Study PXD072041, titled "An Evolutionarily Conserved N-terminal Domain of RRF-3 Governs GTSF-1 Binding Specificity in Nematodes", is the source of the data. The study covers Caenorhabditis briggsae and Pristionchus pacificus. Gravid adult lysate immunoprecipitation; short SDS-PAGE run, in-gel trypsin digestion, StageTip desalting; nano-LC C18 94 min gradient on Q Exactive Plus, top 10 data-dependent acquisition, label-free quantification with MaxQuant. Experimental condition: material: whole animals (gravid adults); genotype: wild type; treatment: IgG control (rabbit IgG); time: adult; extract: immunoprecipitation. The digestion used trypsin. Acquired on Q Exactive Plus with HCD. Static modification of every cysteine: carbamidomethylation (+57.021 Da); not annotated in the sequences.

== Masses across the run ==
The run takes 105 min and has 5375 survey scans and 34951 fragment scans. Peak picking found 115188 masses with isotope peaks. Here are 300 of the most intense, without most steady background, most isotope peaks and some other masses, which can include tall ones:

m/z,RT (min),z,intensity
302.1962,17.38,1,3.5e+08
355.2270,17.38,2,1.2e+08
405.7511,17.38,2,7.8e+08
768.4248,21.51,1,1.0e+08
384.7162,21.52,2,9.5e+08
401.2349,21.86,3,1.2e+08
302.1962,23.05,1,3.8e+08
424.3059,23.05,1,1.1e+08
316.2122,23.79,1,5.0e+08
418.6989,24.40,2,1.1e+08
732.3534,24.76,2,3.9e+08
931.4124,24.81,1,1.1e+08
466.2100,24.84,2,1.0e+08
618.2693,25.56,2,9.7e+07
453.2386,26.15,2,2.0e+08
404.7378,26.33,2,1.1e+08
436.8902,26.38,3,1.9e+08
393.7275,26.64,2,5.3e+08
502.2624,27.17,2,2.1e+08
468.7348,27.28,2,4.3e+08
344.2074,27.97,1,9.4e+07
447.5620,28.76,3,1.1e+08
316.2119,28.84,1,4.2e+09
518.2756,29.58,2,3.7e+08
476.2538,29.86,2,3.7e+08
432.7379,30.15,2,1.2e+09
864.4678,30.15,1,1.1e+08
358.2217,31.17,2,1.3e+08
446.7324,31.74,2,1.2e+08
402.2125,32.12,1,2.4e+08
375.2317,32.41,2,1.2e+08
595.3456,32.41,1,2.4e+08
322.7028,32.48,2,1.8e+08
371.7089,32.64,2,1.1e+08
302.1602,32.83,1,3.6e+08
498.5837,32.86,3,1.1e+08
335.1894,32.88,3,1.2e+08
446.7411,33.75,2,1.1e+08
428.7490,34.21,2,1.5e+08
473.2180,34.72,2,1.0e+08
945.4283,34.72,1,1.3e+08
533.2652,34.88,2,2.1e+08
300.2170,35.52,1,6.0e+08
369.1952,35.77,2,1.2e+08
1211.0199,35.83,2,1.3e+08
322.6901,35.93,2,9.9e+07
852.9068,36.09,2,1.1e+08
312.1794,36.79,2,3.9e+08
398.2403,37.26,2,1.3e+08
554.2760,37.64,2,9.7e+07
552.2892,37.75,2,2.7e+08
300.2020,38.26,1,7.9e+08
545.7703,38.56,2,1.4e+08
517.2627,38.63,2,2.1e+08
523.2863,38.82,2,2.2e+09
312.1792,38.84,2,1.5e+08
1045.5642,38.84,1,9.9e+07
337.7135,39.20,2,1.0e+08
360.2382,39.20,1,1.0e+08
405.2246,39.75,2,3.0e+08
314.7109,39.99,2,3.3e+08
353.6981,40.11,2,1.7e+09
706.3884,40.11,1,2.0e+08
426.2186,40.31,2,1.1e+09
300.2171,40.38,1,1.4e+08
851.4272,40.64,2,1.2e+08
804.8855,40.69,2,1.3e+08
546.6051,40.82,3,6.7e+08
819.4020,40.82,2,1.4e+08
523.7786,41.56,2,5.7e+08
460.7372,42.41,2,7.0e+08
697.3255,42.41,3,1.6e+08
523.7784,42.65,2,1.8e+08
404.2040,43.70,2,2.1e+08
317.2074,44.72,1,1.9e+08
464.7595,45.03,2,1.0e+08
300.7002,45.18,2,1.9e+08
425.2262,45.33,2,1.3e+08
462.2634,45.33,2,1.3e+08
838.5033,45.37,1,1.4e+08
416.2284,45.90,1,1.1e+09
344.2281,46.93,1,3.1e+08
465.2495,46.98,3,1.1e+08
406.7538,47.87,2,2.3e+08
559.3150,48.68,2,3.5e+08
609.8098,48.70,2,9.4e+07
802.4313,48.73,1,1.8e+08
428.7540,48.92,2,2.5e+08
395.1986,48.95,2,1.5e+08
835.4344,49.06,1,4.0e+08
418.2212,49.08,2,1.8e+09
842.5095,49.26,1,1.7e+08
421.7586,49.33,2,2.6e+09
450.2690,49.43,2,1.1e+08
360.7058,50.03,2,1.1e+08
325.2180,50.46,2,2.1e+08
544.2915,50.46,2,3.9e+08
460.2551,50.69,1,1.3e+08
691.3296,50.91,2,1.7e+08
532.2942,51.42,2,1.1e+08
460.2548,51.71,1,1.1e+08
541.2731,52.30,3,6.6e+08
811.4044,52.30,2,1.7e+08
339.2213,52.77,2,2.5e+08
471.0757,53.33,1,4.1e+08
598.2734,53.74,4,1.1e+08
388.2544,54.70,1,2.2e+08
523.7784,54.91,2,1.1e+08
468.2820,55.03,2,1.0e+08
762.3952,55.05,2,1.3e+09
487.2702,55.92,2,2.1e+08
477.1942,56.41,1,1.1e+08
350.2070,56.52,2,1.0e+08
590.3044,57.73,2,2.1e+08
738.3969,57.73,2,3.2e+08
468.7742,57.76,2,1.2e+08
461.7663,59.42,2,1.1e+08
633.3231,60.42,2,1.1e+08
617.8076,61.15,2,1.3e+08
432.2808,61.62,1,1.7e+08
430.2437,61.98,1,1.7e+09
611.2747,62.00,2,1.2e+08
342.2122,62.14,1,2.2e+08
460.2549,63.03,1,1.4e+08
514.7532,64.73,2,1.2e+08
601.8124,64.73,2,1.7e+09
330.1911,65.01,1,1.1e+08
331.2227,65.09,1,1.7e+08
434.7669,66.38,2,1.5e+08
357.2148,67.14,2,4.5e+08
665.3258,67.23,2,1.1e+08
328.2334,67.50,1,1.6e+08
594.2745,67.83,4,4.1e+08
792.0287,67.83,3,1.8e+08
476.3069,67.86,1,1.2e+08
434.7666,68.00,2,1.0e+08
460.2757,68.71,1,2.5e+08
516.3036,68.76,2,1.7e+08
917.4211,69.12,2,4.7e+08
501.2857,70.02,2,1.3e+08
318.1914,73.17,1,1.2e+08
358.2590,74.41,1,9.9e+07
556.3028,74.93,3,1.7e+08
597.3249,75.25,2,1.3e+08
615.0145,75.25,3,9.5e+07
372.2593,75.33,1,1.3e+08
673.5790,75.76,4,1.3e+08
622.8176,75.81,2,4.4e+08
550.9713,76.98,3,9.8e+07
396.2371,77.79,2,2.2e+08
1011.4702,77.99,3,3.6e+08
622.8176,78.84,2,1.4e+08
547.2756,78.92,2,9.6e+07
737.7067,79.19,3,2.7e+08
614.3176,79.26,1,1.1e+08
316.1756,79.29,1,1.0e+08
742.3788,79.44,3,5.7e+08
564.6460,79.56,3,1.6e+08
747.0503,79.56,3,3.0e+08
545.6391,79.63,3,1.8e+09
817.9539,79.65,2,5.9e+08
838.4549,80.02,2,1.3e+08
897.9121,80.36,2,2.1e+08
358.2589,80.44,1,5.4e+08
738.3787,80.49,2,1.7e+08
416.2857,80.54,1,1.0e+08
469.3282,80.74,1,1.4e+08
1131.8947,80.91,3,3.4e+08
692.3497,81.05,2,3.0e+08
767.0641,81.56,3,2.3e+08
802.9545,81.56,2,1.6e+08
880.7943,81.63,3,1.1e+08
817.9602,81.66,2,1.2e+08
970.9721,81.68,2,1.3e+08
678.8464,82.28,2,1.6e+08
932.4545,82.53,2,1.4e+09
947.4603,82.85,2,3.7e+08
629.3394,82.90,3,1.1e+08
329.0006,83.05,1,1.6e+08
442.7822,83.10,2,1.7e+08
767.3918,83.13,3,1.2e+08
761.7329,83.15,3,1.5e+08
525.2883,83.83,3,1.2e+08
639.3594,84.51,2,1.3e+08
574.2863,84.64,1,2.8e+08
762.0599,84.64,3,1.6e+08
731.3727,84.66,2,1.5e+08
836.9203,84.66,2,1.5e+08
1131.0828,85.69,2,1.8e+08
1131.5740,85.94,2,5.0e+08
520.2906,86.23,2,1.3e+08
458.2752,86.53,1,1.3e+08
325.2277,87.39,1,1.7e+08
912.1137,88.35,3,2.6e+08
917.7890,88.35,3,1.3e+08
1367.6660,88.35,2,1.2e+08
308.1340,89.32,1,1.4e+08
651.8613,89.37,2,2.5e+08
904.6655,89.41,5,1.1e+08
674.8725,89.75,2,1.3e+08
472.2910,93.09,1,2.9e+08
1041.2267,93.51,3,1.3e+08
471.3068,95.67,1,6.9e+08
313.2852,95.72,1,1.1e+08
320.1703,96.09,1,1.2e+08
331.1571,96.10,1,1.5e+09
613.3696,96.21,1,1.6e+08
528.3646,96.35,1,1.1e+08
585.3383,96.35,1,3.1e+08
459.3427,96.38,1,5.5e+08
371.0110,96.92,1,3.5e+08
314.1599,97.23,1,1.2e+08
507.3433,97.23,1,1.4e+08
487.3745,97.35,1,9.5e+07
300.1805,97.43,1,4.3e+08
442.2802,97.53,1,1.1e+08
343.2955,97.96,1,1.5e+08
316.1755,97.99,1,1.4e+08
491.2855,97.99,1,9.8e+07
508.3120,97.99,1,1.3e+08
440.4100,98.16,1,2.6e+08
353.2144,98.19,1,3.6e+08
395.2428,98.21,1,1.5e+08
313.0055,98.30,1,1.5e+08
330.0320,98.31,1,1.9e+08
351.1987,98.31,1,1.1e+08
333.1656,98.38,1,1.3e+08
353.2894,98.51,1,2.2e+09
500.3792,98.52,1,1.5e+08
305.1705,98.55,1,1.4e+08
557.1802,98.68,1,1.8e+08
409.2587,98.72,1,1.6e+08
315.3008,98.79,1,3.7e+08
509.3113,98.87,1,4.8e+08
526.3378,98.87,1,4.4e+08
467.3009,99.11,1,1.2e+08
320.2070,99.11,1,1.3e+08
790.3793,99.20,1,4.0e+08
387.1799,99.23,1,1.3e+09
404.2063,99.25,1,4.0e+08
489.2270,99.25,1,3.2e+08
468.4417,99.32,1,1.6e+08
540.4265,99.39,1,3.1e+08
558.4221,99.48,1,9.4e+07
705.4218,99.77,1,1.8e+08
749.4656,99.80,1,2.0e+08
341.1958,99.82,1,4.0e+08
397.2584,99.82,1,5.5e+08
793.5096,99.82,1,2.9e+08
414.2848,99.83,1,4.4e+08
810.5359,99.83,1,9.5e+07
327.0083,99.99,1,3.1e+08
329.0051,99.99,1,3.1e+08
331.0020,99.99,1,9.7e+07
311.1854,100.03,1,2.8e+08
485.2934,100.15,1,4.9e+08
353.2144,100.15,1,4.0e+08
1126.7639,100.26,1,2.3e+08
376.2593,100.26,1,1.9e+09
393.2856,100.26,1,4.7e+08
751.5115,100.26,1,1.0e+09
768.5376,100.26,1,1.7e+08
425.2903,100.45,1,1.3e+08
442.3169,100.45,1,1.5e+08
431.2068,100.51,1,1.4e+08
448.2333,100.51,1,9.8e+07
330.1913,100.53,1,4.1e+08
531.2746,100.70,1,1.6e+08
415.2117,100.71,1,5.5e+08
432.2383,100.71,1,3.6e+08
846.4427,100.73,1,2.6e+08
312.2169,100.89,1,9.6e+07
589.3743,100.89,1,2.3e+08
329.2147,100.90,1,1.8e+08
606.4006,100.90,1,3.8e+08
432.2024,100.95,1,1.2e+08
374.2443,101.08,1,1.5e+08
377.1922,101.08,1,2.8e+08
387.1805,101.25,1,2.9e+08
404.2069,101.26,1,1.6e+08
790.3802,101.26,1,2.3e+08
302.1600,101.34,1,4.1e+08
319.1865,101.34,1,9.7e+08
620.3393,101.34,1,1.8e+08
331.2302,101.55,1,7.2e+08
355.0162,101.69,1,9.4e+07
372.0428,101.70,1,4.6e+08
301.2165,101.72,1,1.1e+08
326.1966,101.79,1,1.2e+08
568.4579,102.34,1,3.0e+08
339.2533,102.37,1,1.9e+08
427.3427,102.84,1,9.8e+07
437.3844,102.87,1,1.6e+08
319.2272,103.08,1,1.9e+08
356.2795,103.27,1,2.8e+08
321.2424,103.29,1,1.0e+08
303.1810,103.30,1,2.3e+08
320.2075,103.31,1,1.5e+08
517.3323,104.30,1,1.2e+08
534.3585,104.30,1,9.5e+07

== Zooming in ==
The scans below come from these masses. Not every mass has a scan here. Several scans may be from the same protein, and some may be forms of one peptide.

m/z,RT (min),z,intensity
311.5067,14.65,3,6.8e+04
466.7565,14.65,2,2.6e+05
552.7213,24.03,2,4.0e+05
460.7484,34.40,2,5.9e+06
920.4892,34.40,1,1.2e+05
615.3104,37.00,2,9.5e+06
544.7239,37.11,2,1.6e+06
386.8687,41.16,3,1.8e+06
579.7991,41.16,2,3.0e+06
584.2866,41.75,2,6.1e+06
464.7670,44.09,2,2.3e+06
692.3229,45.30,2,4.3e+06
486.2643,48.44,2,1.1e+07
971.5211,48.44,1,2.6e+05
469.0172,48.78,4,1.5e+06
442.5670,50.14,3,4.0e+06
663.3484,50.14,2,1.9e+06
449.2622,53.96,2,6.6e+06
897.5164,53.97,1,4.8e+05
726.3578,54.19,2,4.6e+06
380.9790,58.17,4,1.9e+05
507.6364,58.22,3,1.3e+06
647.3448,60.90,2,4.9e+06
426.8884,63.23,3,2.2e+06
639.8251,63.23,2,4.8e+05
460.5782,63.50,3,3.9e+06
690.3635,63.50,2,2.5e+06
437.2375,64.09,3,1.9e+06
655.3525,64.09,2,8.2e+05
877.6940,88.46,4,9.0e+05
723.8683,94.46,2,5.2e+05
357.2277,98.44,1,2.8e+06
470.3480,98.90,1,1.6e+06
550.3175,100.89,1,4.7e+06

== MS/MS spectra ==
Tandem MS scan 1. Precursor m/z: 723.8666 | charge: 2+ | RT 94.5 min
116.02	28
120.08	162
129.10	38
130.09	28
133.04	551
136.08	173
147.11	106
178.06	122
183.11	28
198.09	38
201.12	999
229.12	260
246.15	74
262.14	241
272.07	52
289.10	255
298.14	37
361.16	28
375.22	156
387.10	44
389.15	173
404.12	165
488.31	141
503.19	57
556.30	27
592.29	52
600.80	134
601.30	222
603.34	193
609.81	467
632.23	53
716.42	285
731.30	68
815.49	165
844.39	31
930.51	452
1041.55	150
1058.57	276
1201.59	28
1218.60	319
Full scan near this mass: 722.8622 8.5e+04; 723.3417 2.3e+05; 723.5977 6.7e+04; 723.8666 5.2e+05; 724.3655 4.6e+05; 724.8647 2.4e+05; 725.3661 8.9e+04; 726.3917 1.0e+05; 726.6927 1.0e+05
Possible peptides:
  DICQDVLDLLDK: 90%
Protein: 14-3-3 zeta (W6E913, Pristionchus pacificus)
Fragment assignments: 147.11 = y1 +K, 262.14 = y2 +D, 375.22 = y3 +L, 488.31 = y4 +L, 603.34 = y5 +D, 716.42 = y6 +L, 815.49 = y7 +V, 930.51 = y8 +D, 1058.57 = y9 +Q, 1218.60 = y10 +C, 609.81 = y10(2+), 229.12 = b2 +DI, 389.15 = b3 +C, 632.23 = b5 +QD, 731.30 = b6 +V, 844.39 = b7 +L, 129.10 = y1-H2O, 130.09 = y1-NH3, 1041.55 = y9-NH3, 1201.59 = y10-NH3, 600.80 = y10-H2O(2+), 601.30 = y10-NH3(2+), 201.12 = a2, 361.16 = a3, 289.10 = internal CQ, 404.12 = internal CQD, 503.19 = internal CQDV, 133.04 = imm. C(cam)

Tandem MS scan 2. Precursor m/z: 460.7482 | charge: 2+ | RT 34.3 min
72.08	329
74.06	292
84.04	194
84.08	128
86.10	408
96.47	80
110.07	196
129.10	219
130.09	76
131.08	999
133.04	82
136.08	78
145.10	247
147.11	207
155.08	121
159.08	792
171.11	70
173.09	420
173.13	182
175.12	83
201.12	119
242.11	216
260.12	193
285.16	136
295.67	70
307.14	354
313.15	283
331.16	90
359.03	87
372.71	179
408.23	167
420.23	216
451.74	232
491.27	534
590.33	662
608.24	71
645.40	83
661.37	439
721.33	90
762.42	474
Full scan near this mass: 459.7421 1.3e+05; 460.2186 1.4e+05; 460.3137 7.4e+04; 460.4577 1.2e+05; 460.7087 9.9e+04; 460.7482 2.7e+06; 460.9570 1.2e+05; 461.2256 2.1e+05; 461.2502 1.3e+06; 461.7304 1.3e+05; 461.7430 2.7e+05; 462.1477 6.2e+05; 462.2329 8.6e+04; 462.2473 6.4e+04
Possible peptides:
  SATAVALCK: 99%
Protein: rRNA 2'-O-methyltransferase fibrillarin (WBGene00102180, A0A8R1YBL6, Pristionchus pacificus)
Fragment assignments: 147.11 = y1 +K, 307.14 = y2 +C, 420.23 = y3 +L, 491.27 = y4 +A, 590.33 = y5 +V, 295.67 = y5(2+), 661.37 = y6 +A, 762.42 = y7 +T, 159.08 = b2 +SA, 260.12 = b3 +T, 331.16 = b4 +A, 129.10 = y1-H2O, 130.09 = y1-NH3, 372.71 = y7-H2O(2+), 408.23 = y8-H2O(2+), 242.11 = b3-H2O, 313.15 = b4-H2O, 131.08 = a2, 451.74 = parent-H2O(2+), 145.10 = internal AT-CO, 155.08 = internal AT-H2O, 171.11 = internal AV, 173.09 = internal AT, 72.08 = imm. V, 74.06 = imm. T, 84.08 = imm. K-NH3, 86.10 = imm. L/I, 133.04 = imm. C(cam)

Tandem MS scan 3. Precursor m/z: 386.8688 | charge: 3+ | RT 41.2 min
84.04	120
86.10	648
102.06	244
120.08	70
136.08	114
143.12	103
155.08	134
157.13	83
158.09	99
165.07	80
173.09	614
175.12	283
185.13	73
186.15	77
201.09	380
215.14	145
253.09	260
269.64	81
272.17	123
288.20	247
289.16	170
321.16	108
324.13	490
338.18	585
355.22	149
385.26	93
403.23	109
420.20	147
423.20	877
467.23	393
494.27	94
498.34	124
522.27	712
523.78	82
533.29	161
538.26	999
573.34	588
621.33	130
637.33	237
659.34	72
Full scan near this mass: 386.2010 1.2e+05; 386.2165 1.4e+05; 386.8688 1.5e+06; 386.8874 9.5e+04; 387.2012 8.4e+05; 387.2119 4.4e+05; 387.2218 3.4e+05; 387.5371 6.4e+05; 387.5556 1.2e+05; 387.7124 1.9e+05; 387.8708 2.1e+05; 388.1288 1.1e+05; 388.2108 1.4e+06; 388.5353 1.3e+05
Possible peptides:
  DHAVVVAEYR: 99%
Protein: rRNA 2'-O-methyltransferase fibrillarin (WBGene00102180, A0A8R1YBL6, Pristionchus pacificus)
Fragment assignments: 175.12 = y1 +R, 338.18 = y2 +Y, 467.23 = y3 +E, 538.26 = y4 +A, 269.64 = y4(2+), 637.33 = y5 +V, 253.09 = b2 +DH, 324.13 = b3 +A, 423.20 = b4 +V, 522.27 = b5 +V, 621.33 = b6 +V, 158.09 = y1-NH3, 321.16 = y2-NH3, 494.27 = a5, 173.09 = internal AE-CO, 201.09 = internal AE, 84.04 = imm. E-H2O, 102.06 = imm. E, 136.08 = imm. Y

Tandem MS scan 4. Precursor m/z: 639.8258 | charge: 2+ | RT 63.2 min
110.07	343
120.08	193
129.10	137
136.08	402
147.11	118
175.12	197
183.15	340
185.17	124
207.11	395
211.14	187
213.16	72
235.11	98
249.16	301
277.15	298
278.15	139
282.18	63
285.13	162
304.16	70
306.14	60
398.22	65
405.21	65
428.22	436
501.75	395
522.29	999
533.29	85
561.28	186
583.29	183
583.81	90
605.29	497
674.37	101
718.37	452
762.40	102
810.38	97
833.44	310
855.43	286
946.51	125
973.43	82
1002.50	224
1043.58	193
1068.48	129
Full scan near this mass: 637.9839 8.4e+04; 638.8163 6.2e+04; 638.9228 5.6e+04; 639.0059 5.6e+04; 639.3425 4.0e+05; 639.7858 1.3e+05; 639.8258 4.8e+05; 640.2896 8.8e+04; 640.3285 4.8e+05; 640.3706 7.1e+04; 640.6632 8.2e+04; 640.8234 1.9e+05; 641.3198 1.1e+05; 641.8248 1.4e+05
Possible peptides:
  LYFHIAETER: 99%
Protein: GOLD domain-containing protein (WBGene00305136, A0A8R1V539, Pristionchus pacificus)
Fragment assignments: 175.12 = y1 +R, 304.16 = y2 +E, 405.21 = y3 +T, 605.29 = y5 +AE, 718.37 = y6 +I, 855.43 = y7 +H, 428.22 = y7(2+), 1002.50 = y8 +F, 501.75 = y8(2+), 583.29 = y9(2+) +Y, 277.15 = b2 +LY, 561.28 = b4 +FH, 674.37 = b5 +I, 249.16 = a2, 533.29 = a4, 285.13 = internal FH, 398.22 = internal FHI, 110.07 = imm. H, 120.08 = imm. F, 136.08 = imm. Y

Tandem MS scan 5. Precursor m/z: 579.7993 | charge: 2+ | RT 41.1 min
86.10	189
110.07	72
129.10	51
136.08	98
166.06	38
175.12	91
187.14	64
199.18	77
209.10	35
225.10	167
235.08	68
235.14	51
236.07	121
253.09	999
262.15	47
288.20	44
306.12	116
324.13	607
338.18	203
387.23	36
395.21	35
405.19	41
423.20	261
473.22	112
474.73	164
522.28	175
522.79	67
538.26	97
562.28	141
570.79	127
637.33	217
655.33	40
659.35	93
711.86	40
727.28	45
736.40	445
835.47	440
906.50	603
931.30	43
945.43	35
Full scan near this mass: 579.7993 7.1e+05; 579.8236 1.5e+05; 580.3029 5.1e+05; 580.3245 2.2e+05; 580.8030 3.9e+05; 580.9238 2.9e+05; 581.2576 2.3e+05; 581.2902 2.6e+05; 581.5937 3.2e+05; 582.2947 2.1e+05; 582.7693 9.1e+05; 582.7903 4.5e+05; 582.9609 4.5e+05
Same neutral mass as scan 3, at another charge and at about the same time. Recurring here: that scan's b2, b3, b4, y1, y2, y4 and y5.
Possible peptides:
  DHAVVVAEYR: 99%
Protein: rRNA 2'-O-methyltransferase fibrillarin (WBGene00102180, A0A8R1YBL6, Pristionchus pacificus)
Fragment assignments: 175.12 = y1 +R, 338.18 = y2 +Y, 538.26 = y4 +AE, 637.33 = y5 +V, 736.40 = y6 +V, 835.47 = y7 +V, 906.50 = y8 +A, 253.09 = b2 +DH, 324.13 = b3 +A, 423.20 = b4 +V, 235.08 = b2-H2O, 306.12 = b3-H2O, 405.19 = b4-H2O, 225.10 = a2, 395.21 = a4, 570.79 = parent-H2O(2+), 209.10 = internal HA, 110.07 = imm. H, 136.08 = imm. Y

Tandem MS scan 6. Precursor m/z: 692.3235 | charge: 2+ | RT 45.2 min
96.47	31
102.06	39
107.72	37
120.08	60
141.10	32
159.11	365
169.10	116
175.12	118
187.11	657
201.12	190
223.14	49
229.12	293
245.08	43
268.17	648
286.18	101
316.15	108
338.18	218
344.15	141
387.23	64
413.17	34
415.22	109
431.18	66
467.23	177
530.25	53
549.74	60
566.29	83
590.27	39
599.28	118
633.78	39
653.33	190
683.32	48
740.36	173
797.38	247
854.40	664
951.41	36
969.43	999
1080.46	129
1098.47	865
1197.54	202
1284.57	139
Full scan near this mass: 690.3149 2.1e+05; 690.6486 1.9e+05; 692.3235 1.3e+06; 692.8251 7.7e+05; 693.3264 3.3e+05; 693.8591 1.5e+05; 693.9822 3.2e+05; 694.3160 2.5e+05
Possible peptides:
  VSVEDGGSSVEYR: 99%
Protein: rRNA 2'-O-methyltransferase fibrillarin (WBGene00102180, A0A8R1YBL6, Pristionchus pacificus)
Fragment assignments: 175.12 = y1 +R, 338.18 = y2 +Y, 467.23 = y3 +E, 566.29 = y4 +V, 653.33 = y5 +S, 740.36 = y6 +S, 797.38 = y7 +G, 854.40 = y8 +G, 969.43 = y9 +D, 1098.47 = y10 +E, 549.74 = y10(2+), 1197.54 = y11 +V, 599.28 = y11(2+), 1284.57 = y12 +S, 187.11 = b2 +VS, 286.18 = b3 +V, 415.22 = b4 +E, 530.25 = b5 +D, 951.41 = y9-H2O, 1080.46 = y10-H2O, 590.27 = y11-H2O(2+), 633.78 = y12-H2O(2+), 169.10 = b2-H2O, 268.17 = b3-H2O, 159.11 = a2, 387.23 = a4, 683.32 = parent-H2O(2+), 201.12 = internal VE-CO, 229.12 = internal VE, 245.08 = internal ED, 316.15 = internal SVE, 344.15 = internal VED, 431.18 = internal SVED, 102.06 = imm. E

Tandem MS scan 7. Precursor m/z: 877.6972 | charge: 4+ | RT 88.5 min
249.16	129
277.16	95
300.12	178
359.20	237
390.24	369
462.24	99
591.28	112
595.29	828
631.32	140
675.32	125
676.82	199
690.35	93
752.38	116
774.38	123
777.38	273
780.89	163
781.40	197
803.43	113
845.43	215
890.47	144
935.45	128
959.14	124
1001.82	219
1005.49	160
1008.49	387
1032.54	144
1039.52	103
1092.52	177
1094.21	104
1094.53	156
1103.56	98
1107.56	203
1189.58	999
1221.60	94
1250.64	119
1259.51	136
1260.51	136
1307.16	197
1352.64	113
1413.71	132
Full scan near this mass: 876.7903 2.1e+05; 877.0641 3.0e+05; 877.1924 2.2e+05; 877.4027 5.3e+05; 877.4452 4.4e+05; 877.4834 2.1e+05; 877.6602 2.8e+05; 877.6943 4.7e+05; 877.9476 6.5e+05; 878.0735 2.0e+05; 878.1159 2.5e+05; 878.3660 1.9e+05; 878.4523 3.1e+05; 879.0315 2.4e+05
Possible peptides:
  LLYLGAASGTTVSHCSDLVGPEGLVYAVEFSHR via the M+2 peak: 90%
Protein: rRNA 2'-O-methyltransferase fibrillarin (WBGene00102180, A0A8R1YBL6, Pristionchus pacificus)
Fragment assignments: 675.32 = y5, 774.38 = y6 +V, 845.43 = y7 +A, 1008.49 = y8 +Y, 1107.56 = y9 +V, 752.38 = y13(2+), 780.89 = y14(2+) +G, 935.45 = y26(3+), 959.14 = y27(3+) +A, 1001.82 = y29(3+) +GA, 1039.52 = y30(3+) +L, 390.24 = b3 +LLY, 781.40 = y14(2+) isotope

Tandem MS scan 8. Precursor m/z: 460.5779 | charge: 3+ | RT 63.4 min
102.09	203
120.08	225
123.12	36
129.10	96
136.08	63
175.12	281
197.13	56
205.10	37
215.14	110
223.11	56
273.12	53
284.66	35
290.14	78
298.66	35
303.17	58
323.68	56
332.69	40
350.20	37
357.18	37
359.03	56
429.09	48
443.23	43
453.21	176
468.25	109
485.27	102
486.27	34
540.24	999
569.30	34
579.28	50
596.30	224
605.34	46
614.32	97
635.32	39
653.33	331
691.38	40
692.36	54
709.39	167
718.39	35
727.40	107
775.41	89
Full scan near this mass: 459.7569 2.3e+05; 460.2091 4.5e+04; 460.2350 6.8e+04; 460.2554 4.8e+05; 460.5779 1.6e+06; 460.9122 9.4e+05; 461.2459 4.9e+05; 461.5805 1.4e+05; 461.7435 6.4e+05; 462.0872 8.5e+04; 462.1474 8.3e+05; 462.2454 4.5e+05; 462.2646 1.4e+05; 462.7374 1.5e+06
Possible peptides:
  ELKDQLLSYDR: 99%
Protein: rRNA 2'-O-methyltransferase fibrillarin (WBGene00102180, A0A8R1YBL6, Pristionchus pacificus)
Fragment assignments: 175.12 = y1 +R, 290.14 = y2 +D, 453.21 = y3 +Y, 540.24 = y4 +S, 653.33 = y5 +L, 569.30 = y9(2+), 614.32 = b5, 727.40 = b6 +L, 273.12 = y2-NH3, 635.32 = y5-H2O, 468.25 = b4-H2O, 596.30 = b5-H2O, 298.66 = b5-H2O(2+), 709.39 = b6-H2O, 215.14 = a2, 357.18 = internal DQL, 485.27 = internal LKDQ, 136.08 = imm. Y

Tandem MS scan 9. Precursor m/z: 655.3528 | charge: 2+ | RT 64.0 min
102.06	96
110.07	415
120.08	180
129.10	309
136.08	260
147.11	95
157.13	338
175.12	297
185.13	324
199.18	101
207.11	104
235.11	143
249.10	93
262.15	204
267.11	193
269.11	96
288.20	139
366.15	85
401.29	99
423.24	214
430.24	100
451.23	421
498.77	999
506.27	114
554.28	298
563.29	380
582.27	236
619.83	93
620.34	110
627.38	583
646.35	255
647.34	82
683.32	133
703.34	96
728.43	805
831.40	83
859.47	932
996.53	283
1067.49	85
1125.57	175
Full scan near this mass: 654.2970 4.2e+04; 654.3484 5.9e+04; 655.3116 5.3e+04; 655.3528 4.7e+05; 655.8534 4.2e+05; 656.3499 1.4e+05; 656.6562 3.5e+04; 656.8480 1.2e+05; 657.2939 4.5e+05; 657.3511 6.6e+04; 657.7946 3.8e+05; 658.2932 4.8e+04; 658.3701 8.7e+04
Possible peptides:
  ALEHMTPEILR: 99%
Protein: rRNA 2'-O-methyltransferase fibrillarin (WBGene00102180, A0A8R1YBL6, Pristionchus pacificus)
Fragment assignments: 175.12 = y1 +R, 288.20 = y2 +L, 401.29 = y3 +I, 627.38 = y5 +PE, 728.43 = y6 +T, 859.47 = y7 +M, 430.24 = y7(2+), 996.53 = y8 +H, 498.77 = y8(2+), 1125.57 = y9 +E, 563.29 = y9(2+), 619.83 = y10(2+) +L, 185.13 = b2 +AL, 451.23 = b4 +EH, 582.27 = b5 +M, 683.32 = b6 +T, 554.28 = y9-H2O(2+), 157.13 = a2, 423.24 = a4, 646.35 = parent-H2O(2+), 249.10 = internal EH-H2O, 267.11 = internal EH, 269.11 = internal HM, 102.06 = imm. E, 110.07 = imm. H, 620.34 = y10(2+) isotope

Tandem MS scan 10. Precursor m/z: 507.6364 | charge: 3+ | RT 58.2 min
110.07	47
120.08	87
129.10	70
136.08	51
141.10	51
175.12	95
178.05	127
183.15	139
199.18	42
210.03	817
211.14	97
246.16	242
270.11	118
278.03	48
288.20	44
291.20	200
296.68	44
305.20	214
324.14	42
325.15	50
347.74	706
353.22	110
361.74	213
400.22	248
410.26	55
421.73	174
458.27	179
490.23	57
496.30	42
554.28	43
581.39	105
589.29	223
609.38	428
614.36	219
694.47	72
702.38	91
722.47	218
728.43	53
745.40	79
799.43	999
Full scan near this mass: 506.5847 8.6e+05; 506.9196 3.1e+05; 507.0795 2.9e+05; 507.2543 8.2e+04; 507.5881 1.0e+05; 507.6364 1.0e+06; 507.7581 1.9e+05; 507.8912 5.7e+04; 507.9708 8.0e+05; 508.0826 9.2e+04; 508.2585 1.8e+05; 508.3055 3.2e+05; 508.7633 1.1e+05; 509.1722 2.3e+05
Possible peptides:
  KRPNIIPIVEDAR: 99%
Protein: rRNA 2'-O-methyltransferase fibrillarin (WBGene00102180, A0A8R1YBL6, Pristionchus pacificus)
Fragment assignments: 175.12 = y1 +R, 246.16 = y2 +A, 490.23 = y4 +ED, 589.29 = y5 +V, 702.38 = y6 +I, 799.43 = y7 +P, 400.22 = y7(2+), 496.30 = b4, 609.38 = b5 +I, 305.20 = b5(2+), 722.47 = b6 +I, 361.74 = b6(2+), 410.26 = b7(2+) +P, 296.68 = b5-NH3(2+), 353.22 = b6-NH3(2+), 581.39 = a5, 694.47 = a6, 183.15 = internal IP-CO, 211.14 = internal IP, 554.28 = internal PIVED

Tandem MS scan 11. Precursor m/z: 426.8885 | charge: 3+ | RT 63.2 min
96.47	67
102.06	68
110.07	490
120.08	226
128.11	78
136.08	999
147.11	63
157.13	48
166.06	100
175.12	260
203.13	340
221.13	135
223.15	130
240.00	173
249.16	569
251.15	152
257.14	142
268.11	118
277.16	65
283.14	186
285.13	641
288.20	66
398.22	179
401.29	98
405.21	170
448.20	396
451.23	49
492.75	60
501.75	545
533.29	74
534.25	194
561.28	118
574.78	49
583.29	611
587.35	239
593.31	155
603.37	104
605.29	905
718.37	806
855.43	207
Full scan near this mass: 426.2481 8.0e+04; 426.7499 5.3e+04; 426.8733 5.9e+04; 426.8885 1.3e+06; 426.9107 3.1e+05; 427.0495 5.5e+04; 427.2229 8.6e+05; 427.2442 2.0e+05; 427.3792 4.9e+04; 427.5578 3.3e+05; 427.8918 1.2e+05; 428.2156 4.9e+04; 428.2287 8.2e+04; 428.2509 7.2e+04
The same neutral mass as scan 4, at another charge and at about the same time. Shared peaks include scan 4's b4, y1, y3, y5, y6, y7, y8(2+) and y9(2+).
Possible peptides:
  LYFHIAETER: 99%
Protein: GOLD domain-containing protein (WBGene00305136, A0A8R1V539, Pristionchus pacificus)
Fragment assignments: 175.12 = y1 +R, 405.21 = y3 +TE, 534.25 = y4 +E, 605.29 = y5 +A, 718.37 = y6 +I, 855.43 = y7 +H, 501.75 = y8(2+) +F, 583.29 = y9(2+) +Y, 277.16 = b2 +LY, 561.28 = b4 +FH, 492.75 = y8-H2O(2+), 574.78 = y9-NH3(2+), 249.16 = a2, 533.29 = a4, 223.15 = internal HI-CO, 251.15 = internal HI, 257.14 = internal FH-CO, 285.13 = internal FH, 398.22 = internal FHI, 448.20 = internal YFH, 451.23 = internal HIAE, 102.06 = imm. E, 110.07 = imm. H, 120.08 = imm. F, 136.08 = imm. Y

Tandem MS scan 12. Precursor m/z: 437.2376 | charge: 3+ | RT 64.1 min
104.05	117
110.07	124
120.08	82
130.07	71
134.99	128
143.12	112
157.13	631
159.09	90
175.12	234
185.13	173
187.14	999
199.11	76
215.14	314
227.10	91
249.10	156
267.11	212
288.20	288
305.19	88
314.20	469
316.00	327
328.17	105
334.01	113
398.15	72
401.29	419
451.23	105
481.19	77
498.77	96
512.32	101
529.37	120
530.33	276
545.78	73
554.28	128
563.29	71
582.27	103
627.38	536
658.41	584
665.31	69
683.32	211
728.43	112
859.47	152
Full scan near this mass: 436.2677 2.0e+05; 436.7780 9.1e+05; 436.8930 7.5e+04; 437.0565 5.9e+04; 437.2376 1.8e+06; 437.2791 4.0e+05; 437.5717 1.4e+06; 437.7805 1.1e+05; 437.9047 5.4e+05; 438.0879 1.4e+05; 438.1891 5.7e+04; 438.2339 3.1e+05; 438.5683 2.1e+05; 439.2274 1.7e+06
Same neutral mass as scan 9, in a different charge state and at about the same time. Shared peaks include that scan's y1, y2, y3, y5, y6, y7, y8(2+) and y9(2+).
Possible peptides:
  ALEHMTPEILR: 99%
Protein: rRNA 2'-O-methyltransferase fibrillarin (WBGene00102180, A0A8R1YBL6, Pristionchus pacificus)
Fragment assignments: 175.12 = y1 +R, 288.20 = y2 +L, 401.29 = y3 +I, 530.33 = y4 +E, 627.38 = y5 +P, 314.20 = y5(2+), 728.43 = y6 +T, 859.47 = y7 +M, 498.77 = y8(2+) +H, 563.29 = y9(2+) +E, 185.13 = b2 +AL, 451.23 = b4 +EH, 582.27 = b5 +M, 683.32 = b6 +T, 512.32 = y4-H2O, 305.19 = y5-H2O(2+), 554.28 = y9-H2O(2+), 665.31 = b6-H2O, 157.13 = a2, 199.11 = internal TP, 227.10 = internal PE, 249.10 = internal EH-H2O, 267.11 = internal EH, 398.15 = internal EHM, 104.05 = imm. M, 110.07 = imm. H

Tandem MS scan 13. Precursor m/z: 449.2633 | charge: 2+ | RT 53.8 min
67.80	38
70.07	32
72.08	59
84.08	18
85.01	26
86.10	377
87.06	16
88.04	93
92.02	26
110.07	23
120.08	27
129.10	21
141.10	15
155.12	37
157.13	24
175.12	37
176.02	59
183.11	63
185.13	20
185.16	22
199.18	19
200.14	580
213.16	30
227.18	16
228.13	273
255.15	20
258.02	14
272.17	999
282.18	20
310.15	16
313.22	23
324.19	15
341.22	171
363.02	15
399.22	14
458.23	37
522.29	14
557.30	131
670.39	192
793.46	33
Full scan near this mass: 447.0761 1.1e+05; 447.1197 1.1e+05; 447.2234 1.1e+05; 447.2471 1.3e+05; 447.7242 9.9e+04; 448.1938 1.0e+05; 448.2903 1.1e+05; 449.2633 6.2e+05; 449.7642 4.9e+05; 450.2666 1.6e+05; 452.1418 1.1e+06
Possible peptides:
  NLLVADPR: 98%
Protein: rRNA 2'-O-methyltransferase fibrillarin (WBGene00102180, A0A8R1YBL6, Pristionchus pacificus)
Fragment assignments: 175.12 = y1 +R, 272.17 = y2 +P, 458.23 = y4 +AD, 557.30 = y5 +V, 670.39 = y6 +L, 228.13 = b2 +NL, 341.22 = b3 +L, 255.15 = y2-NH3, 324.19 = b3-NH3, 87.06 = a1, 200.14 = a2, 313.22 = a3, 185.16 = internal LV-CO, 199.18 = internal LL-CO, 213.16 = internal LV, 227.18 = internal LL, 399.22 = internal LVAD, 70.07 = imm. P, 72.08 = imm. V, 86.10 = imm. L/I, 88.04 = imm. D

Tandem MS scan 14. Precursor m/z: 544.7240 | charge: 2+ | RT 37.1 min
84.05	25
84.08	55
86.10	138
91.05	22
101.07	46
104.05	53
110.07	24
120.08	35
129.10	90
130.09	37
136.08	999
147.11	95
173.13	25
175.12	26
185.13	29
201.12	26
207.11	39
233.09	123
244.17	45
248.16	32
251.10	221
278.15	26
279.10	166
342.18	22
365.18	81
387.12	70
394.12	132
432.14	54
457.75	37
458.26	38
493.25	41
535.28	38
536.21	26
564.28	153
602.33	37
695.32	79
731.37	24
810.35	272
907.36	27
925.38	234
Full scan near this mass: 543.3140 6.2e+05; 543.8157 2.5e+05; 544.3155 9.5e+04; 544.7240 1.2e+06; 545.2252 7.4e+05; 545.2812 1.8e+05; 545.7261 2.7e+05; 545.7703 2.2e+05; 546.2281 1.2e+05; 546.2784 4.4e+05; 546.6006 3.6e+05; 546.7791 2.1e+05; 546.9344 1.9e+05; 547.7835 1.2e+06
Possible peptides:
  YDDMAQSMK: 99%
Protein: 14-3-3 zeta (W6E913, Pristionchus pacificus)
Fragment assignments: 147.11 = y1 +K, 278.15 = y2 +M, 365.18 = y3 +S, 493.25 = y4 +Q, 564.28 = y5 +A, 695.32 = y6 +M, 810.35 = y7 +D, 925.38 = y8 +D, 279.10 = b2 +YD, 394.12 = b3 +D, 129.10 = y1-H2O, 130.09 = y1-NH3, 907.36 = y8-H2O, 251.10 = a2, 536.21 = parent-NH3(2+), 84.05 = imm. Q-NH3, 84.08 = imm. K-NH3, 101.07 = imm. Q, 104.05 = imm. M, 136.08 = imm. Y

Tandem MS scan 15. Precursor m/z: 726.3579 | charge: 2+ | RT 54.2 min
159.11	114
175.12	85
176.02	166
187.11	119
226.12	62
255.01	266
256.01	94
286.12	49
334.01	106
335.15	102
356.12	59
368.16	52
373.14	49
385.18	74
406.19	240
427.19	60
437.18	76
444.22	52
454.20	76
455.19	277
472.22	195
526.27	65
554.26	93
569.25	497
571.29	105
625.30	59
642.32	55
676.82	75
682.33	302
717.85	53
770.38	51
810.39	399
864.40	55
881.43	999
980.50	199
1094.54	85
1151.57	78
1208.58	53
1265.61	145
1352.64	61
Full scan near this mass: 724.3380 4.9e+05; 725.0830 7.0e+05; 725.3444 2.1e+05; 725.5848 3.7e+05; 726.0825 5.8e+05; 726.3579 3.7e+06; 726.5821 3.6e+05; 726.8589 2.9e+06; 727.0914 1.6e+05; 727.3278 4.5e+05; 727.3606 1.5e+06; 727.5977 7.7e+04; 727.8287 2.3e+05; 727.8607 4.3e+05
Possible peptides:
  VSGGGNVAQIYACR: 99%
Protein: rRNA 2'-O-methyltransferase fibrillarin (WBGene00102180, A0A8R1YBL6, Pristionchus pacificus)
Fragment assignments: 175.12 = y1 +R, 335.15 = y2 +C, 406.19 = y3 +A, 569.25 = y4 +Y, 682.33 = y5 +I, 810.39 = y6 +Q, 881.43 = y7 +A, 980.50 = y8 +V, 1094.54 = y9 +N, 1151.57 = y10 +G, 1208.58 = y11 +G, 1265.61 = y12 +G, 1352.64 = y13 +S, 676.82 = y13(2+), 187.11 = b2 +VS, 472.22 = b6, 571.29 = b7 +V, 642.32 = b8 +A, 770.38 = b9 +Q, 864.40 = y7-NH3, 226.12 = b3-H2O, 454.20 = b6-H2O, 455.19 = b6-NH3, 554.26 = b7-NH3, 625.30 = b8-NH3, 159.11 = a2, 444.22 = a6, 717.85 = parent-NH3(2+), 286.12 = internal GGGN

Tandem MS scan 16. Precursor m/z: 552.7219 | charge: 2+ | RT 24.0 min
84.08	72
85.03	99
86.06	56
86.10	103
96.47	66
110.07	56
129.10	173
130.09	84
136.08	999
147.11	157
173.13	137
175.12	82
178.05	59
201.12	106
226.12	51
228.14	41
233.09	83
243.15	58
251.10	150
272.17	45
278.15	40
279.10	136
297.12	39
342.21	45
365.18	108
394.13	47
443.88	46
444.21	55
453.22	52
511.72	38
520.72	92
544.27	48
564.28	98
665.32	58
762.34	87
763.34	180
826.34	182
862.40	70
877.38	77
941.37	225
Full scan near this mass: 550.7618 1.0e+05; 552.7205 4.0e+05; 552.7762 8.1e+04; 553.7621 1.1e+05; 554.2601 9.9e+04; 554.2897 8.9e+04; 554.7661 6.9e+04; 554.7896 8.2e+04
Against scan 14, this peptide measures about 16.00 Da heavier. Shared peaks include scan 14's b2, b3, y1, y2, y3 and y5. Shifted by that mass: scan 14's y7 to 826.34, y8 to 941.37.
Possible peptides:
  YDDM[Oxidation]AQSMK: 99%
Protein: 14-3-3 zeta (W6E913, Pristionchus pacificus)
Fragment assignments: 147.11 = y1 +K, 278.15 = y2 +M, 365.18 = y3 +S, 564.28 = y5 +AQ, 826.34 = y7 +DM[Oxidation], 941.37 = y8 +D, 279.10 = b2 +YD, 394.13 = b3 +D, 129.10 = y1-H2O, 130.09 = y1-NH3, 762.34 = y7-CH4SO, 251.10 = a2, 520.72 = parent-CH4SO(2+), 84.08 = imm. K-NH3, 136.08 = imm. Y

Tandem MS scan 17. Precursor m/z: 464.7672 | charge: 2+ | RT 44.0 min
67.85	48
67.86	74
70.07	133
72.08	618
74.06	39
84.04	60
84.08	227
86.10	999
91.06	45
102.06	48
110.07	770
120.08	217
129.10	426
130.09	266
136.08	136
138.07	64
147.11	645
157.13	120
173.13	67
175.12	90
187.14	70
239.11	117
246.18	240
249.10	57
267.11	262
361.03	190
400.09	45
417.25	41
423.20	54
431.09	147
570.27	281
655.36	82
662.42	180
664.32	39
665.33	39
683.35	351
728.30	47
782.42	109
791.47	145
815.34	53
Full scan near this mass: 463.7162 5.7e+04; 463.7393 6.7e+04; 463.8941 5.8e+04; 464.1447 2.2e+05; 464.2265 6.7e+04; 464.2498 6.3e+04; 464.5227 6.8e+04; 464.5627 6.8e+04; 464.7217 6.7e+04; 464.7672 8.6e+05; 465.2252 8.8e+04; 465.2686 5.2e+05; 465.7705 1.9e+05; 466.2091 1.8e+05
Possible peptides:
  HEGVFIVK: 99%
Protein: rRNA 2'-O-methyltransferase fibrillarin (WBGene00102180, A0A8R1YBL6, Pristionchus pacificus)
Fragment assignments: 147.11 = y1 +K, 246.18 = y2 +V, 662.42 = y6, 791.47 = y7 +E, 267.11 = b2 +HE, 423.20 = b4 +GV, 570.27 = b5 +F, 683.35 = b6 +I, 782.42 = b7 +V, 129.10 = y1-H2O, 130.09 = y1-NH3, 249.10 = b2-H2O, 239.11 = a2, 655.36 = a6, 417.25 = internal GVFI, 72.08 = imm. V, 84.04 = imm. E-H2O, 84.08 = imm. K-NH3, 86.10 = imm. L/I, 102.06 = imm. E, 110.07 = imm. H, 120.08 = imm. F

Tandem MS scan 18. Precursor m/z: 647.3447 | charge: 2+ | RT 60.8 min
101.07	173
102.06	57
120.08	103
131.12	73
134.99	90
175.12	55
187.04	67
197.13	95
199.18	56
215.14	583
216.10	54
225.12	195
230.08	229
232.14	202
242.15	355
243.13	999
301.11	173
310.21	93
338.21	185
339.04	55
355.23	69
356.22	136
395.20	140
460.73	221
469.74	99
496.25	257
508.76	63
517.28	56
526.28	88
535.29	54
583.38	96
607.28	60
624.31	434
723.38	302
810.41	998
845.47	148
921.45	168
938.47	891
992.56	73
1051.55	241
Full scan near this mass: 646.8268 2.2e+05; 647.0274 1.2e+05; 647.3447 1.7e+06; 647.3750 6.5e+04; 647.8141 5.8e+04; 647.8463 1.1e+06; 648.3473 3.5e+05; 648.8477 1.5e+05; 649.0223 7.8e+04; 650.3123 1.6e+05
Possible peptides:
  ELIQSVQTYGR: 99%
Protein: rRNA 2'-O-methyltransferase fibrillarin (WBGene00102180, A0A8R1YBL6, Pristionchus pacificus)
Fragment assignments: 175.12 = y1 +R, 232.14 = y2 +G, 395.20 = y3 +Y, 496.25 = y4 +T, 624.31 = y5 +Q, 723.38 = y6 +V, 810.41 = y7 +S, 938.47 = y8 +Q, 469.74 = y8(2+), 1051.55 = y9 +I, 526.28 = y9(2+), 243.13 = b2 +EL, 356.22 = b3 +I, 607.28 = y5-NH3, 921.45 = y8-NH3, 460.73 = y8-H2O(2+), 517.28 = y9-H2O(2+), 225.12 = b2-H2O, 338.21 = b3-H2O, 102.06 = a1, 215.14 = a2, 216.10 = internal QS, 242.15 = internal IQ, 355.23 = internal LIQ, 101.07 = imm. Q

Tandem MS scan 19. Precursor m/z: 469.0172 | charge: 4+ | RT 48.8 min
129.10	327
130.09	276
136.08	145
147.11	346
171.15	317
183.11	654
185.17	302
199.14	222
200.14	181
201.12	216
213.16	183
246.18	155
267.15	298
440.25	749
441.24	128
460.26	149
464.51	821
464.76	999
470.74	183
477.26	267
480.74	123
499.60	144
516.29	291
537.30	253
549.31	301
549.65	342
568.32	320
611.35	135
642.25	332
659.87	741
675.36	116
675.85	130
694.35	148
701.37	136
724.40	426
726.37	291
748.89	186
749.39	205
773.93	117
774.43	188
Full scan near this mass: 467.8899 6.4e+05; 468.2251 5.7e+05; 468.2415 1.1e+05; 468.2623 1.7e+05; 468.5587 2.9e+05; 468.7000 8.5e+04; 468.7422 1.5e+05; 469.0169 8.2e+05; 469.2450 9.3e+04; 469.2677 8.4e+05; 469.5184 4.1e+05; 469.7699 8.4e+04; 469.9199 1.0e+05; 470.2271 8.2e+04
Possible peptides:
  QVVVEPHRHEGVFIVK: 99%
Protein: rRNA 2'-O-methyltransferase fibrillarin (WBGene00102180, A0A8R1YBL6, Pristionchus pacificus)
Fragment assignments: 147.11 = y1 +K, 246.18 = y2 +V, 464.76 = y8(2+), 611.35 = y10(2+) +HR, 659.87 = y11(2+) +P, 440.25 = y11(3+), 724.40 = y12(2+) +E, 773.93 = y13(2+) +V, 516.29 = y13(3+), 549.31 = y14(3+) +V, 129.10 = y1-H2O, 130.09 = y1-NH3, 675.36 = b12-H2O(2+), 675.85 = b12-NH3(2+), 748.89 = b13-H2O(2+), 749.39 = b13-NH3(2+), 200.14 = a2, 464.51 = parent-H2O(4+), 171.15 = internal VV-CO, 185.17 = internal IV-CO, 199.14 = internal VV, 213.16 = internal IV, 549.65 = y14(3+) isotope, 774.43 = y13(2+) isotope

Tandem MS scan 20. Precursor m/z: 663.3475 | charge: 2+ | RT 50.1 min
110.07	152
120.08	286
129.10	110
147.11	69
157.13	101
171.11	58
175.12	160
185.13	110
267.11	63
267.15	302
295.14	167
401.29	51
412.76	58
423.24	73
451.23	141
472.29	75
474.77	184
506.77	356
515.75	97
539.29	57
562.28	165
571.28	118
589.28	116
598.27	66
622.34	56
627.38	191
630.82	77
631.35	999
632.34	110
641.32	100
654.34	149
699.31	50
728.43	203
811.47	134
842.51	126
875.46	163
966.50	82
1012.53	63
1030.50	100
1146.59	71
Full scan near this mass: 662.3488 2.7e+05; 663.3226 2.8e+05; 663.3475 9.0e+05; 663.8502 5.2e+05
Against scan 9, this peptide measures about 15.99 Da heavier. Shared peaks include that scan's b2, b4, y1, y3, y5 and y6. Shifted by that mass, divided by the ion's charge: scan 9's b5 to 598.27, b6 to 699.31, y7 to 875.46, y8 to 1012.53, y8(2+) to 506.77.
Possible peptides:
  ALEHM[Oxidation]TPEILR: 99%
Protein: rRNA 2'-O-methyltransferase fibrillarin (WBGene00102180, A0A8R1YBL6, Pristionchus pacificus)
Fragment assignments: 175.12 = y1 +R, 401.29 = y3 +IL, 627.38 = y5 +PE, 728.43 = y6 +T, 875.46 = y7 +M[Oxidation], 1012.53 = y8 +H, 506.77 = y8(2+), 571.28 = y9(2+) +E, 185.13 = b2 +AL, 451.23 = b4 +EH, 598.27 = b5 +M[Oxidation], 699.31 = b6 +T, 811.47 = y7-CH4SO, 474.77 = y8-CH4SO(2+), 539.29 = y9-CH4SO(2+), 562.28 = y9-H2O(2+), 157.13 = a2, 423.24 = a4, 631.35 = parent-CH4SO(2+), 654.34 = parent-H2O(2+), 110.07 = imm. H

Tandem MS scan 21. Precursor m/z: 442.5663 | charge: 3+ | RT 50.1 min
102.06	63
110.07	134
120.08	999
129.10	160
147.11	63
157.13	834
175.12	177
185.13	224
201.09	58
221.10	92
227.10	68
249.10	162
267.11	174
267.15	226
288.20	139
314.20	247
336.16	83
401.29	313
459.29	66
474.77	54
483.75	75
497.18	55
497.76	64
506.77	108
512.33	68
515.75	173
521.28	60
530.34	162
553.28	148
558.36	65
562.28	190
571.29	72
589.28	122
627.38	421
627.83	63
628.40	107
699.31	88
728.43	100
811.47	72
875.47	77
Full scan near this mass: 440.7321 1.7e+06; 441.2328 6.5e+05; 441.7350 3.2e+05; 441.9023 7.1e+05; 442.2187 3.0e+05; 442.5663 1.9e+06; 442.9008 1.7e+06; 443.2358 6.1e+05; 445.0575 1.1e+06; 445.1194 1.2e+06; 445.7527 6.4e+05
Same neutral mass as scan 20, at another charge and at about the same time. The peaks in common include scan 20's b6, y1, y3, y5, y6, y7, y8(2+) and y9(2+).
Possible peptides:
  ALEHM[Oxidation]TPEILR: 99%
Protein: rRNA 2'-O-methyltransferase fibrillarin (WBGene00102180, A0A8R1YBL6, Pristionchus pacificus)
Fragment assignments: 175.12 = y1 +R, 288.20 = y2 +L, 401.29 = y3 +I, 627.38 = y5 +PE, 314.20 = y5(2+), 728.43 = y6 +T, 875.47 = y7 +M[Oxidation], 506.77 = y8(2+) +H, 571.29 = y9(2+) +E, 627.83 = y10(2+) +L, 185.13 = b2 +AL, 699.31 = b6, 811.47 = y7-CH4SO, 474.77 = y8-CH4SO(2+), 497.76 = y8-H2O(2+), 562.28 = y9-H2O(2+), 157.13 = a2, 227.10 = internal PE, 249.10 = internal EH-H2O, 267.11 = internal EH, 102.06 = imm. E, 110.07 = imm. H

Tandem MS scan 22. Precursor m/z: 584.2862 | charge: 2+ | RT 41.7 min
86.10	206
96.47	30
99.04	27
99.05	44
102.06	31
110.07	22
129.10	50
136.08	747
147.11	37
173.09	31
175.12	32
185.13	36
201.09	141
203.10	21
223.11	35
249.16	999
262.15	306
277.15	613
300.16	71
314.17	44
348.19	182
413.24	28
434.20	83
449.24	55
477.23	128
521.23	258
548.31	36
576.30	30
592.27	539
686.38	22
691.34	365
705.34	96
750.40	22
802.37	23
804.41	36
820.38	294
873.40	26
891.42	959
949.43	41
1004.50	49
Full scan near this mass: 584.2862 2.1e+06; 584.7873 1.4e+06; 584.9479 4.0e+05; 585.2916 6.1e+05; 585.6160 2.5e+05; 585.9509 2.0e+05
Possible peptides:
  YLAEVASGDSR: 99%
Protein: 14-3-3 zeta (W6E913, Pristionchus pacificus)
Fragment assignments: 175.12 = y1 +R, 262.15 = y2 +S, 434.20 = y4 +GD, 521.23 = y5 +S, 592.27 = y6 +A, 691.34 = y7 +V, 820.38 = y8 +E, 891.42 = y9 +A, 1004.50 = y10 +L, 277.15 = b2 +YL, 348.19 = b3 +A, 477.23 = b4 +E, 576.30 = b5 +V, 802.37 = y8-H2O, 873.40 = y9-H2O, 249.16 = a2, 449.24 = a4, 548.31 = a5, 173.09 = internal AE-CO, 185.13 = internal LA, 201.09 = internal AE, 300.16 = internal AEV, 314.17 = internal LAE, 413.24 = internal LAEV, 86.10 = imm. L/I, 102.06 = imm. E, 136.08 = imm. Y

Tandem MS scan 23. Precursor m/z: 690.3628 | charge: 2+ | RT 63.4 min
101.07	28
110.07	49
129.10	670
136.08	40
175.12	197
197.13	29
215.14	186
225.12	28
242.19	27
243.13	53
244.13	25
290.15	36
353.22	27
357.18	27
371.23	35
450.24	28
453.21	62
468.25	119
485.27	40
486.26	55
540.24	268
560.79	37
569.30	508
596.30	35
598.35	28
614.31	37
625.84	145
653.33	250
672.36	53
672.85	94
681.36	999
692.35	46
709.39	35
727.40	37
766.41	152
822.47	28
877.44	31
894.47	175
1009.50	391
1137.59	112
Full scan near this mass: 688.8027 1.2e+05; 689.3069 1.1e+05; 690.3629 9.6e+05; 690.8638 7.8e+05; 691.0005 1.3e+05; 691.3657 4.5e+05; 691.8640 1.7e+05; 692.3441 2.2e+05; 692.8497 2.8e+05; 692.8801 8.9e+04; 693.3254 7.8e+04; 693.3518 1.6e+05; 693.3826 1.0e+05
Same neutral mass as scan 8, at another charge and at about the same time. Recurring here: scan 8's b5, b6, y1, y2, y3, y4, y5 and y9(2+).
Possible peptides:
  ELKDQLLSYDR: 99%
Protein: rRNA 2'-O-methyltransferase fibrillarin (WBGene00102180, A0A8R1YBL6, Pristionchus pacificus)
Fragment assignments: 175.12 = y1 +R, 290.15 = y2 +D, 453.21 = y3 +Y, 540.24 = y4 +S, 653.33 = y5 +L, 766.41 = y6 +L, 894.47 = y7 +Q, 1009.50 = y8 +D, 1137.59 = y9 +K, 569.30 = y9(2+), 625.84 = y10(2+) +L, 243.13 = b2 +EL, 486.26 = b4 +KD, 614.31 = b5 +Q, 727.40 = b6 +L, 877.44 = y7-NH3, 560.79 = y9-NH3(2+), 225.12 = b2-H2O, 353.22 = b3-H2O, 468.25 = b4-H2O, 596.30 = b5-H2O, 709.39 = b6-H2O, 822.47 = b7-H2O, 215.14 = a2, 681.36 = parent-H2O(2+), 242.19 = internal LK, 244.13 = internal KD, 357.18 = internal DQL, 485.27 = internal LKDQ, 101.07 = imm. Q, 136.08 = imm. Y

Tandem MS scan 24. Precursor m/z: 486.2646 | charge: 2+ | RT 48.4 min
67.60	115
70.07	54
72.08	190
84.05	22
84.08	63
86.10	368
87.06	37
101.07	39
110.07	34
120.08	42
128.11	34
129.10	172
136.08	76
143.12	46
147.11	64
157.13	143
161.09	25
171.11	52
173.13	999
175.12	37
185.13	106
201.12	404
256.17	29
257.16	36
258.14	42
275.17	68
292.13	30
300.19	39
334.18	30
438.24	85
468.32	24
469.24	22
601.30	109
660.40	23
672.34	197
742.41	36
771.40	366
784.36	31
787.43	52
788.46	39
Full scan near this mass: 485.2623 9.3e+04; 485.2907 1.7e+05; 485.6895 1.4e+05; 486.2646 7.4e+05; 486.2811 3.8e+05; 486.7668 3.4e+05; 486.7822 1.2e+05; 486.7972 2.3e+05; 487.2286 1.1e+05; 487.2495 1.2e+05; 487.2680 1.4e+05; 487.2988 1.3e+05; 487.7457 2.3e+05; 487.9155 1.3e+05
Possible peptides:
  SIVAYYQK: 99%
Protein: rRNA 2'-O-methyltransferase fibrillarin (WBGene00102180, A0A8R1YBL6, Pristionchus pacificus)
Fragment assignments: 147.11 = y1 +K, 275.17 = y2 +Q, 438.24 = y3 +Y, 601.30 = y4 +Y, 672.34 = y5 +A, 771.40 = y6 +V, 201.12 = b2 +SI, 300.19 = b3 +V, 129.10 = y1-H2O, 257.16 = y2-H2O, 258.14 = y2-NH3, 173.13 = a2, 143.12 = internal VA-CO, 171.11 = internal VA, 292.13 = internal YQ, 334.18 = internal VAY, 72.08 = imm. V, 84.05 = imm. Q-NH3, 84.08 = imm. K-NH3, 86.10 = imm. L/I, 101.07 = imm. Q, 136.08 = imm. Y

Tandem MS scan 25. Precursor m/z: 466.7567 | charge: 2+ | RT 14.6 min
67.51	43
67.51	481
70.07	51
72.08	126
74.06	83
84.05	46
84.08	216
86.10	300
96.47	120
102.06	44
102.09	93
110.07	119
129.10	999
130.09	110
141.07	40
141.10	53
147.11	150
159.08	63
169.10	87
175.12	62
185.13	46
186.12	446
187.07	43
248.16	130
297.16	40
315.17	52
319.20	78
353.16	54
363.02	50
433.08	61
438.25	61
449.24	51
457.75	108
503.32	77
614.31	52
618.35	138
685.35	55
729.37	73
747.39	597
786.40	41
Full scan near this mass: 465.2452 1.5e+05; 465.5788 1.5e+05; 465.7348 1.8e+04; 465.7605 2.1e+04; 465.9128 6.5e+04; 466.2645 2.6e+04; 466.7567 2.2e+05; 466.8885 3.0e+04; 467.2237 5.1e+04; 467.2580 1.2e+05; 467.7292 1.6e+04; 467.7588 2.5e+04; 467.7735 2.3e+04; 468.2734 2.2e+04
Possible peptides:
  GKEDALATK: 99%
Protein: rRNA 2'-O-methyltransferase fibrillarin (WBGene00102180, A0A8R1YBL6, Pristionchus pacificus)
Fragment assignments: 147.11 = y1 +K, 248.16 = y2 +T, 319.20 = y3 +A, 503.32 = y5 +AL, 618.35 = y6 +D, 747.39 = y7 +E, 438.25 = y8(2+) +K, 186.12 = b2 +GK, 315.17 = b3 +E, 614.31 = b6 +DAL, 685.35 = b7 +A, 786.40 = b8 +T, 129.10 = y1-H2O, 130.09 = y1-NH3, 729.37 = y7-H2O, 169.10 = b2-NH3, 297.16 = b3-H2O, 457.75 = parent-H2O(2+), 159.08 = internal DA-CO, 185.13 = internal AL, 187.07 = internal DA, 74.06 = imm. T, 84.05 = imm. E-H2O, 84.08 = imm. K-NH3, 86.10 = imm. L/I, 102.06 = imm. E

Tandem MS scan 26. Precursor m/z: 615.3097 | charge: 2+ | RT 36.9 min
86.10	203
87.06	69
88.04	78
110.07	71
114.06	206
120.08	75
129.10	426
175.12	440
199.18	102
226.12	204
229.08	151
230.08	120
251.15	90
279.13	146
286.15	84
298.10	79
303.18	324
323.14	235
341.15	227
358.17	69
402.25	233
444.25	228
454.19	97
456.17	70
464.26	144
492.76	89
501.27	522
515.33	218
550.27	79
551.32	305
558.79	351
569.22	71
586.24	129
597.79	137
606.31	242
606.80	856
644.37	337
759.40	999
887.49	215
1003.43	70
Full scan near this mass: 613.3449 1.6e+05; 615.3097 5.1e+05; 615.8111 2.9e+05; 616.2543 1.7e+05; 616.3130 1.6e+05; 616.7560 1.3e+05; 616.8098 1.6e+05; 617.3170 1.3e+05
Possible peptides:
  [Acetyl]-ADNKDELVQR: 99%
Protein: 14-3-3 zeta (W6E913, Pristionchus pacificus)
Fragment assignments: 175.12 = y1 +R, 303.18 = y2 +Q, 402.25 = y3 +V, 515.33 = y4 +L, 644.37 = y5 +E, 759.40 = y6 +D, 887.49 = y7 +K, 444.25 = y7(2+), 501.27 = y8(2+) +N, 558.79 = y9(2+) +D, 114.06 = b1 +[Acetyl]-A, 229.08 = b2 +D, 586.24 = b5 +NKD, 286.15 = y2-NH3, 492.76 = y8-NH3(2+), 550.27 = y9-NH3(2+), 454.19 = b4-NH3, 569.22 = b5-NH3, 606.31 = parent-H2O(2+), 606.80 = parent-NH3(2+), 230.08 = internal DN, 358.17 = internal DNK, 86.10 = imm. L/I, 87.06 = imm. N, 88.04 = imm. D

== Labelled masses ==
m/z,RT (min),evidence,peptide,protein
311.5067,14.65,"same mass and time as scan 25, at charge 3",GKEDALATK,rRNA 2'-O-methyltransferase fibrillarin (A0A8R1YBL6)
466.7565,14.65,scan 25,GKEDALATK,rRNA 2'-O-methyltransferase fibrillarin (A0A8R1YBL6)
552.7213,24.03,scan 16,YDDM[Oxidation]AQSMK,14-3-3 zeta (W6E913)
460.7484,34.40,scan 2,SATAVALCK,rRNA 2'-O-methyltransferase fibrillarin (A0A8R1YBL6)
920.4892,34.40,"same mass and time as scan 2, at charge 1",SATAVALCK,rRNA 2'-O-methyltransferase fibrillarin (A0A8R1YBL6)
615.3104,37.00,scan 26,[Acetyl]-ADNKDELVQR,14-3-3 zeta (W6E913)
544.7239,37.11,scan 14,YDDMAQSMK,14-3-3 zeta (W6E913)
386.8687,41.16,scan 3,DHAVVVAEYR,rRNA 2'-O-methyltransferase fibrillarin (A0A8R1YBL6)
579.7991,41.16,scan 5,DHAVVVAEYR,rRNA 2'-O-methyltransferase fibrillarin (A0A8R1YBL6)
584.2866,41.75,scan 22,YLAEVASGDSR,14-3-3 zeta (W6E913)
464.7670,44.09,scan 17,HEGVFIVK,rRNA 2'-O-methyltransferase fibrillarin (A0A8R1YBL6)
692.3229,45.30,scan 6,VSVEDGGSSVEYR,rRNA 2'-O-methyltransferase fibrillarin (A0A8R1YBL6)
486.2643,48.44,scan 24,SIVAYYQK,rRNA 2'-O-methyltransferase fibrillarin (A0A8R1YBL6)
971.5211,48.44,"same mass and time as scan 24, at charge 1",SIVAYYQK,rRNA 2'-O-methyltransferase fibrillarin (A0A8R1YBL6)
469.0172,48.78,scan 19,QVVVEPHRHEGVFIVK,rRNA 2'-O-methyltransferase fibrillarin (A0A8R1YBL6)
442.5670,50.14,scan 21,ALEHM[Oxidation]TPEILR,rRNA 2'-O-methyltransferase fibrillarin (A0A8R1YBL6)
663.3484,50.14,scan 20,ALEHM[Oxidation]TPEILR,rRNA 2'-O-methyltransferase fibrillarin (A0A8R1YBL6)
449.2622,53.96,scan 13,NLLVADPR,rRNA 2'-O-methyltransferase fibrillarin (A0A8R1YBL6)
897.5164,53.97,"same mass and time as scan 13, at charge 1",NLLVADPR,rRNA 2'-O-methyltransferase fibrillarin (A0A8R1YBL6)
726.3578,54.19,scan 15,VSGGGNVAQIYACR,rRNA 2'-O-methyltransferase fibrillarin (A0A8R1YBL6)
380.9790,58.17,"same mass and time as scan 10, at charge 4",KRPNIIPIVEDAR,rRNA 2'-O-methyltransferase fibrillarin (A0A8R1YBL6)
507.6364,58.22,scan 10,KRPNIIPIVEDAR,rRNA 2'-O-methyltransferase fibrillarin (A0A8R1YBL6)
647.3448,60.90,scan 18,ELIQSVQTYGR,rRNA 2'-O-methyltransferase fibrillarin (A0A8R1YBL6)
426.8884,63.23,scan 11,LYFHIAETER,GOLD domain-containing protein (A0A8R1V539)
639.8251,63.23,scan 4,LYFHIAETER,GOLD domain-containing protein (A0A8R1V539)
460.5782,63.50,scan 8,ELKDQLLSYDR,rRNA 2'-O-methyltransferase fibrillarin (A0A8R1YBL6)
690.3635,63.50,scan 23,ELKDQLLSYDR,rRNA 2'-O-methyltransferase fibrillarin (A0A8R1YBL6)
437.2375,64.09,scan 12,ALEHMTPEILR,rRNA 2'-O-methyltransferase fibrillarin (A0A8R1YBL6)
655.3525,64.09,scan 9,ALEHMTPEILR,rRNA 2'-O-methyltransferase fibrillarin (A0A8R1YBL6)
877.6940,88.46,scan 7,LLYLGAASGTTVSHCSDLVGPEGLVYAVEFSHR via the M+2 peak,rRNA 2'-O-methyltransferase fibrillarin (A0A8R1YBL6)
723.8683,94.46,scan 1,DICQDVLDLLDK,14-3-3 zeta (W6E913)
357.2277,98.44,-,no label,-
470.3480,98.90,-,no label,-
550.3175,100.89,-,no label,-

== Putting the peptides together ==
- Scans 1, 14, 16, 22 and 26: 4 peptides of 14-3-3 zeta (W6E913, Pristionchus pacificus). These scans cover residues 2-11, 21-29, 94-105 and 130-140 of its 248 residues.
- Scans 2, 3, 5, 6, 7, 8, 9, 10, 12, 13, 15, 17, 18, 19, 20, 21, 23, 24 and 25: 14 peptides of rRNA 2'-O-methyltransferase fibrillarin (WBGene00102180, A0A8R1YBL6, Pristionchus pacificus). These scans cover residues 104-128, 142-154, 182-214, 225-237, 274-283, 314-324, 327-335, 347-357, 381-394, 400-407 and 416-434 of its 455 residues.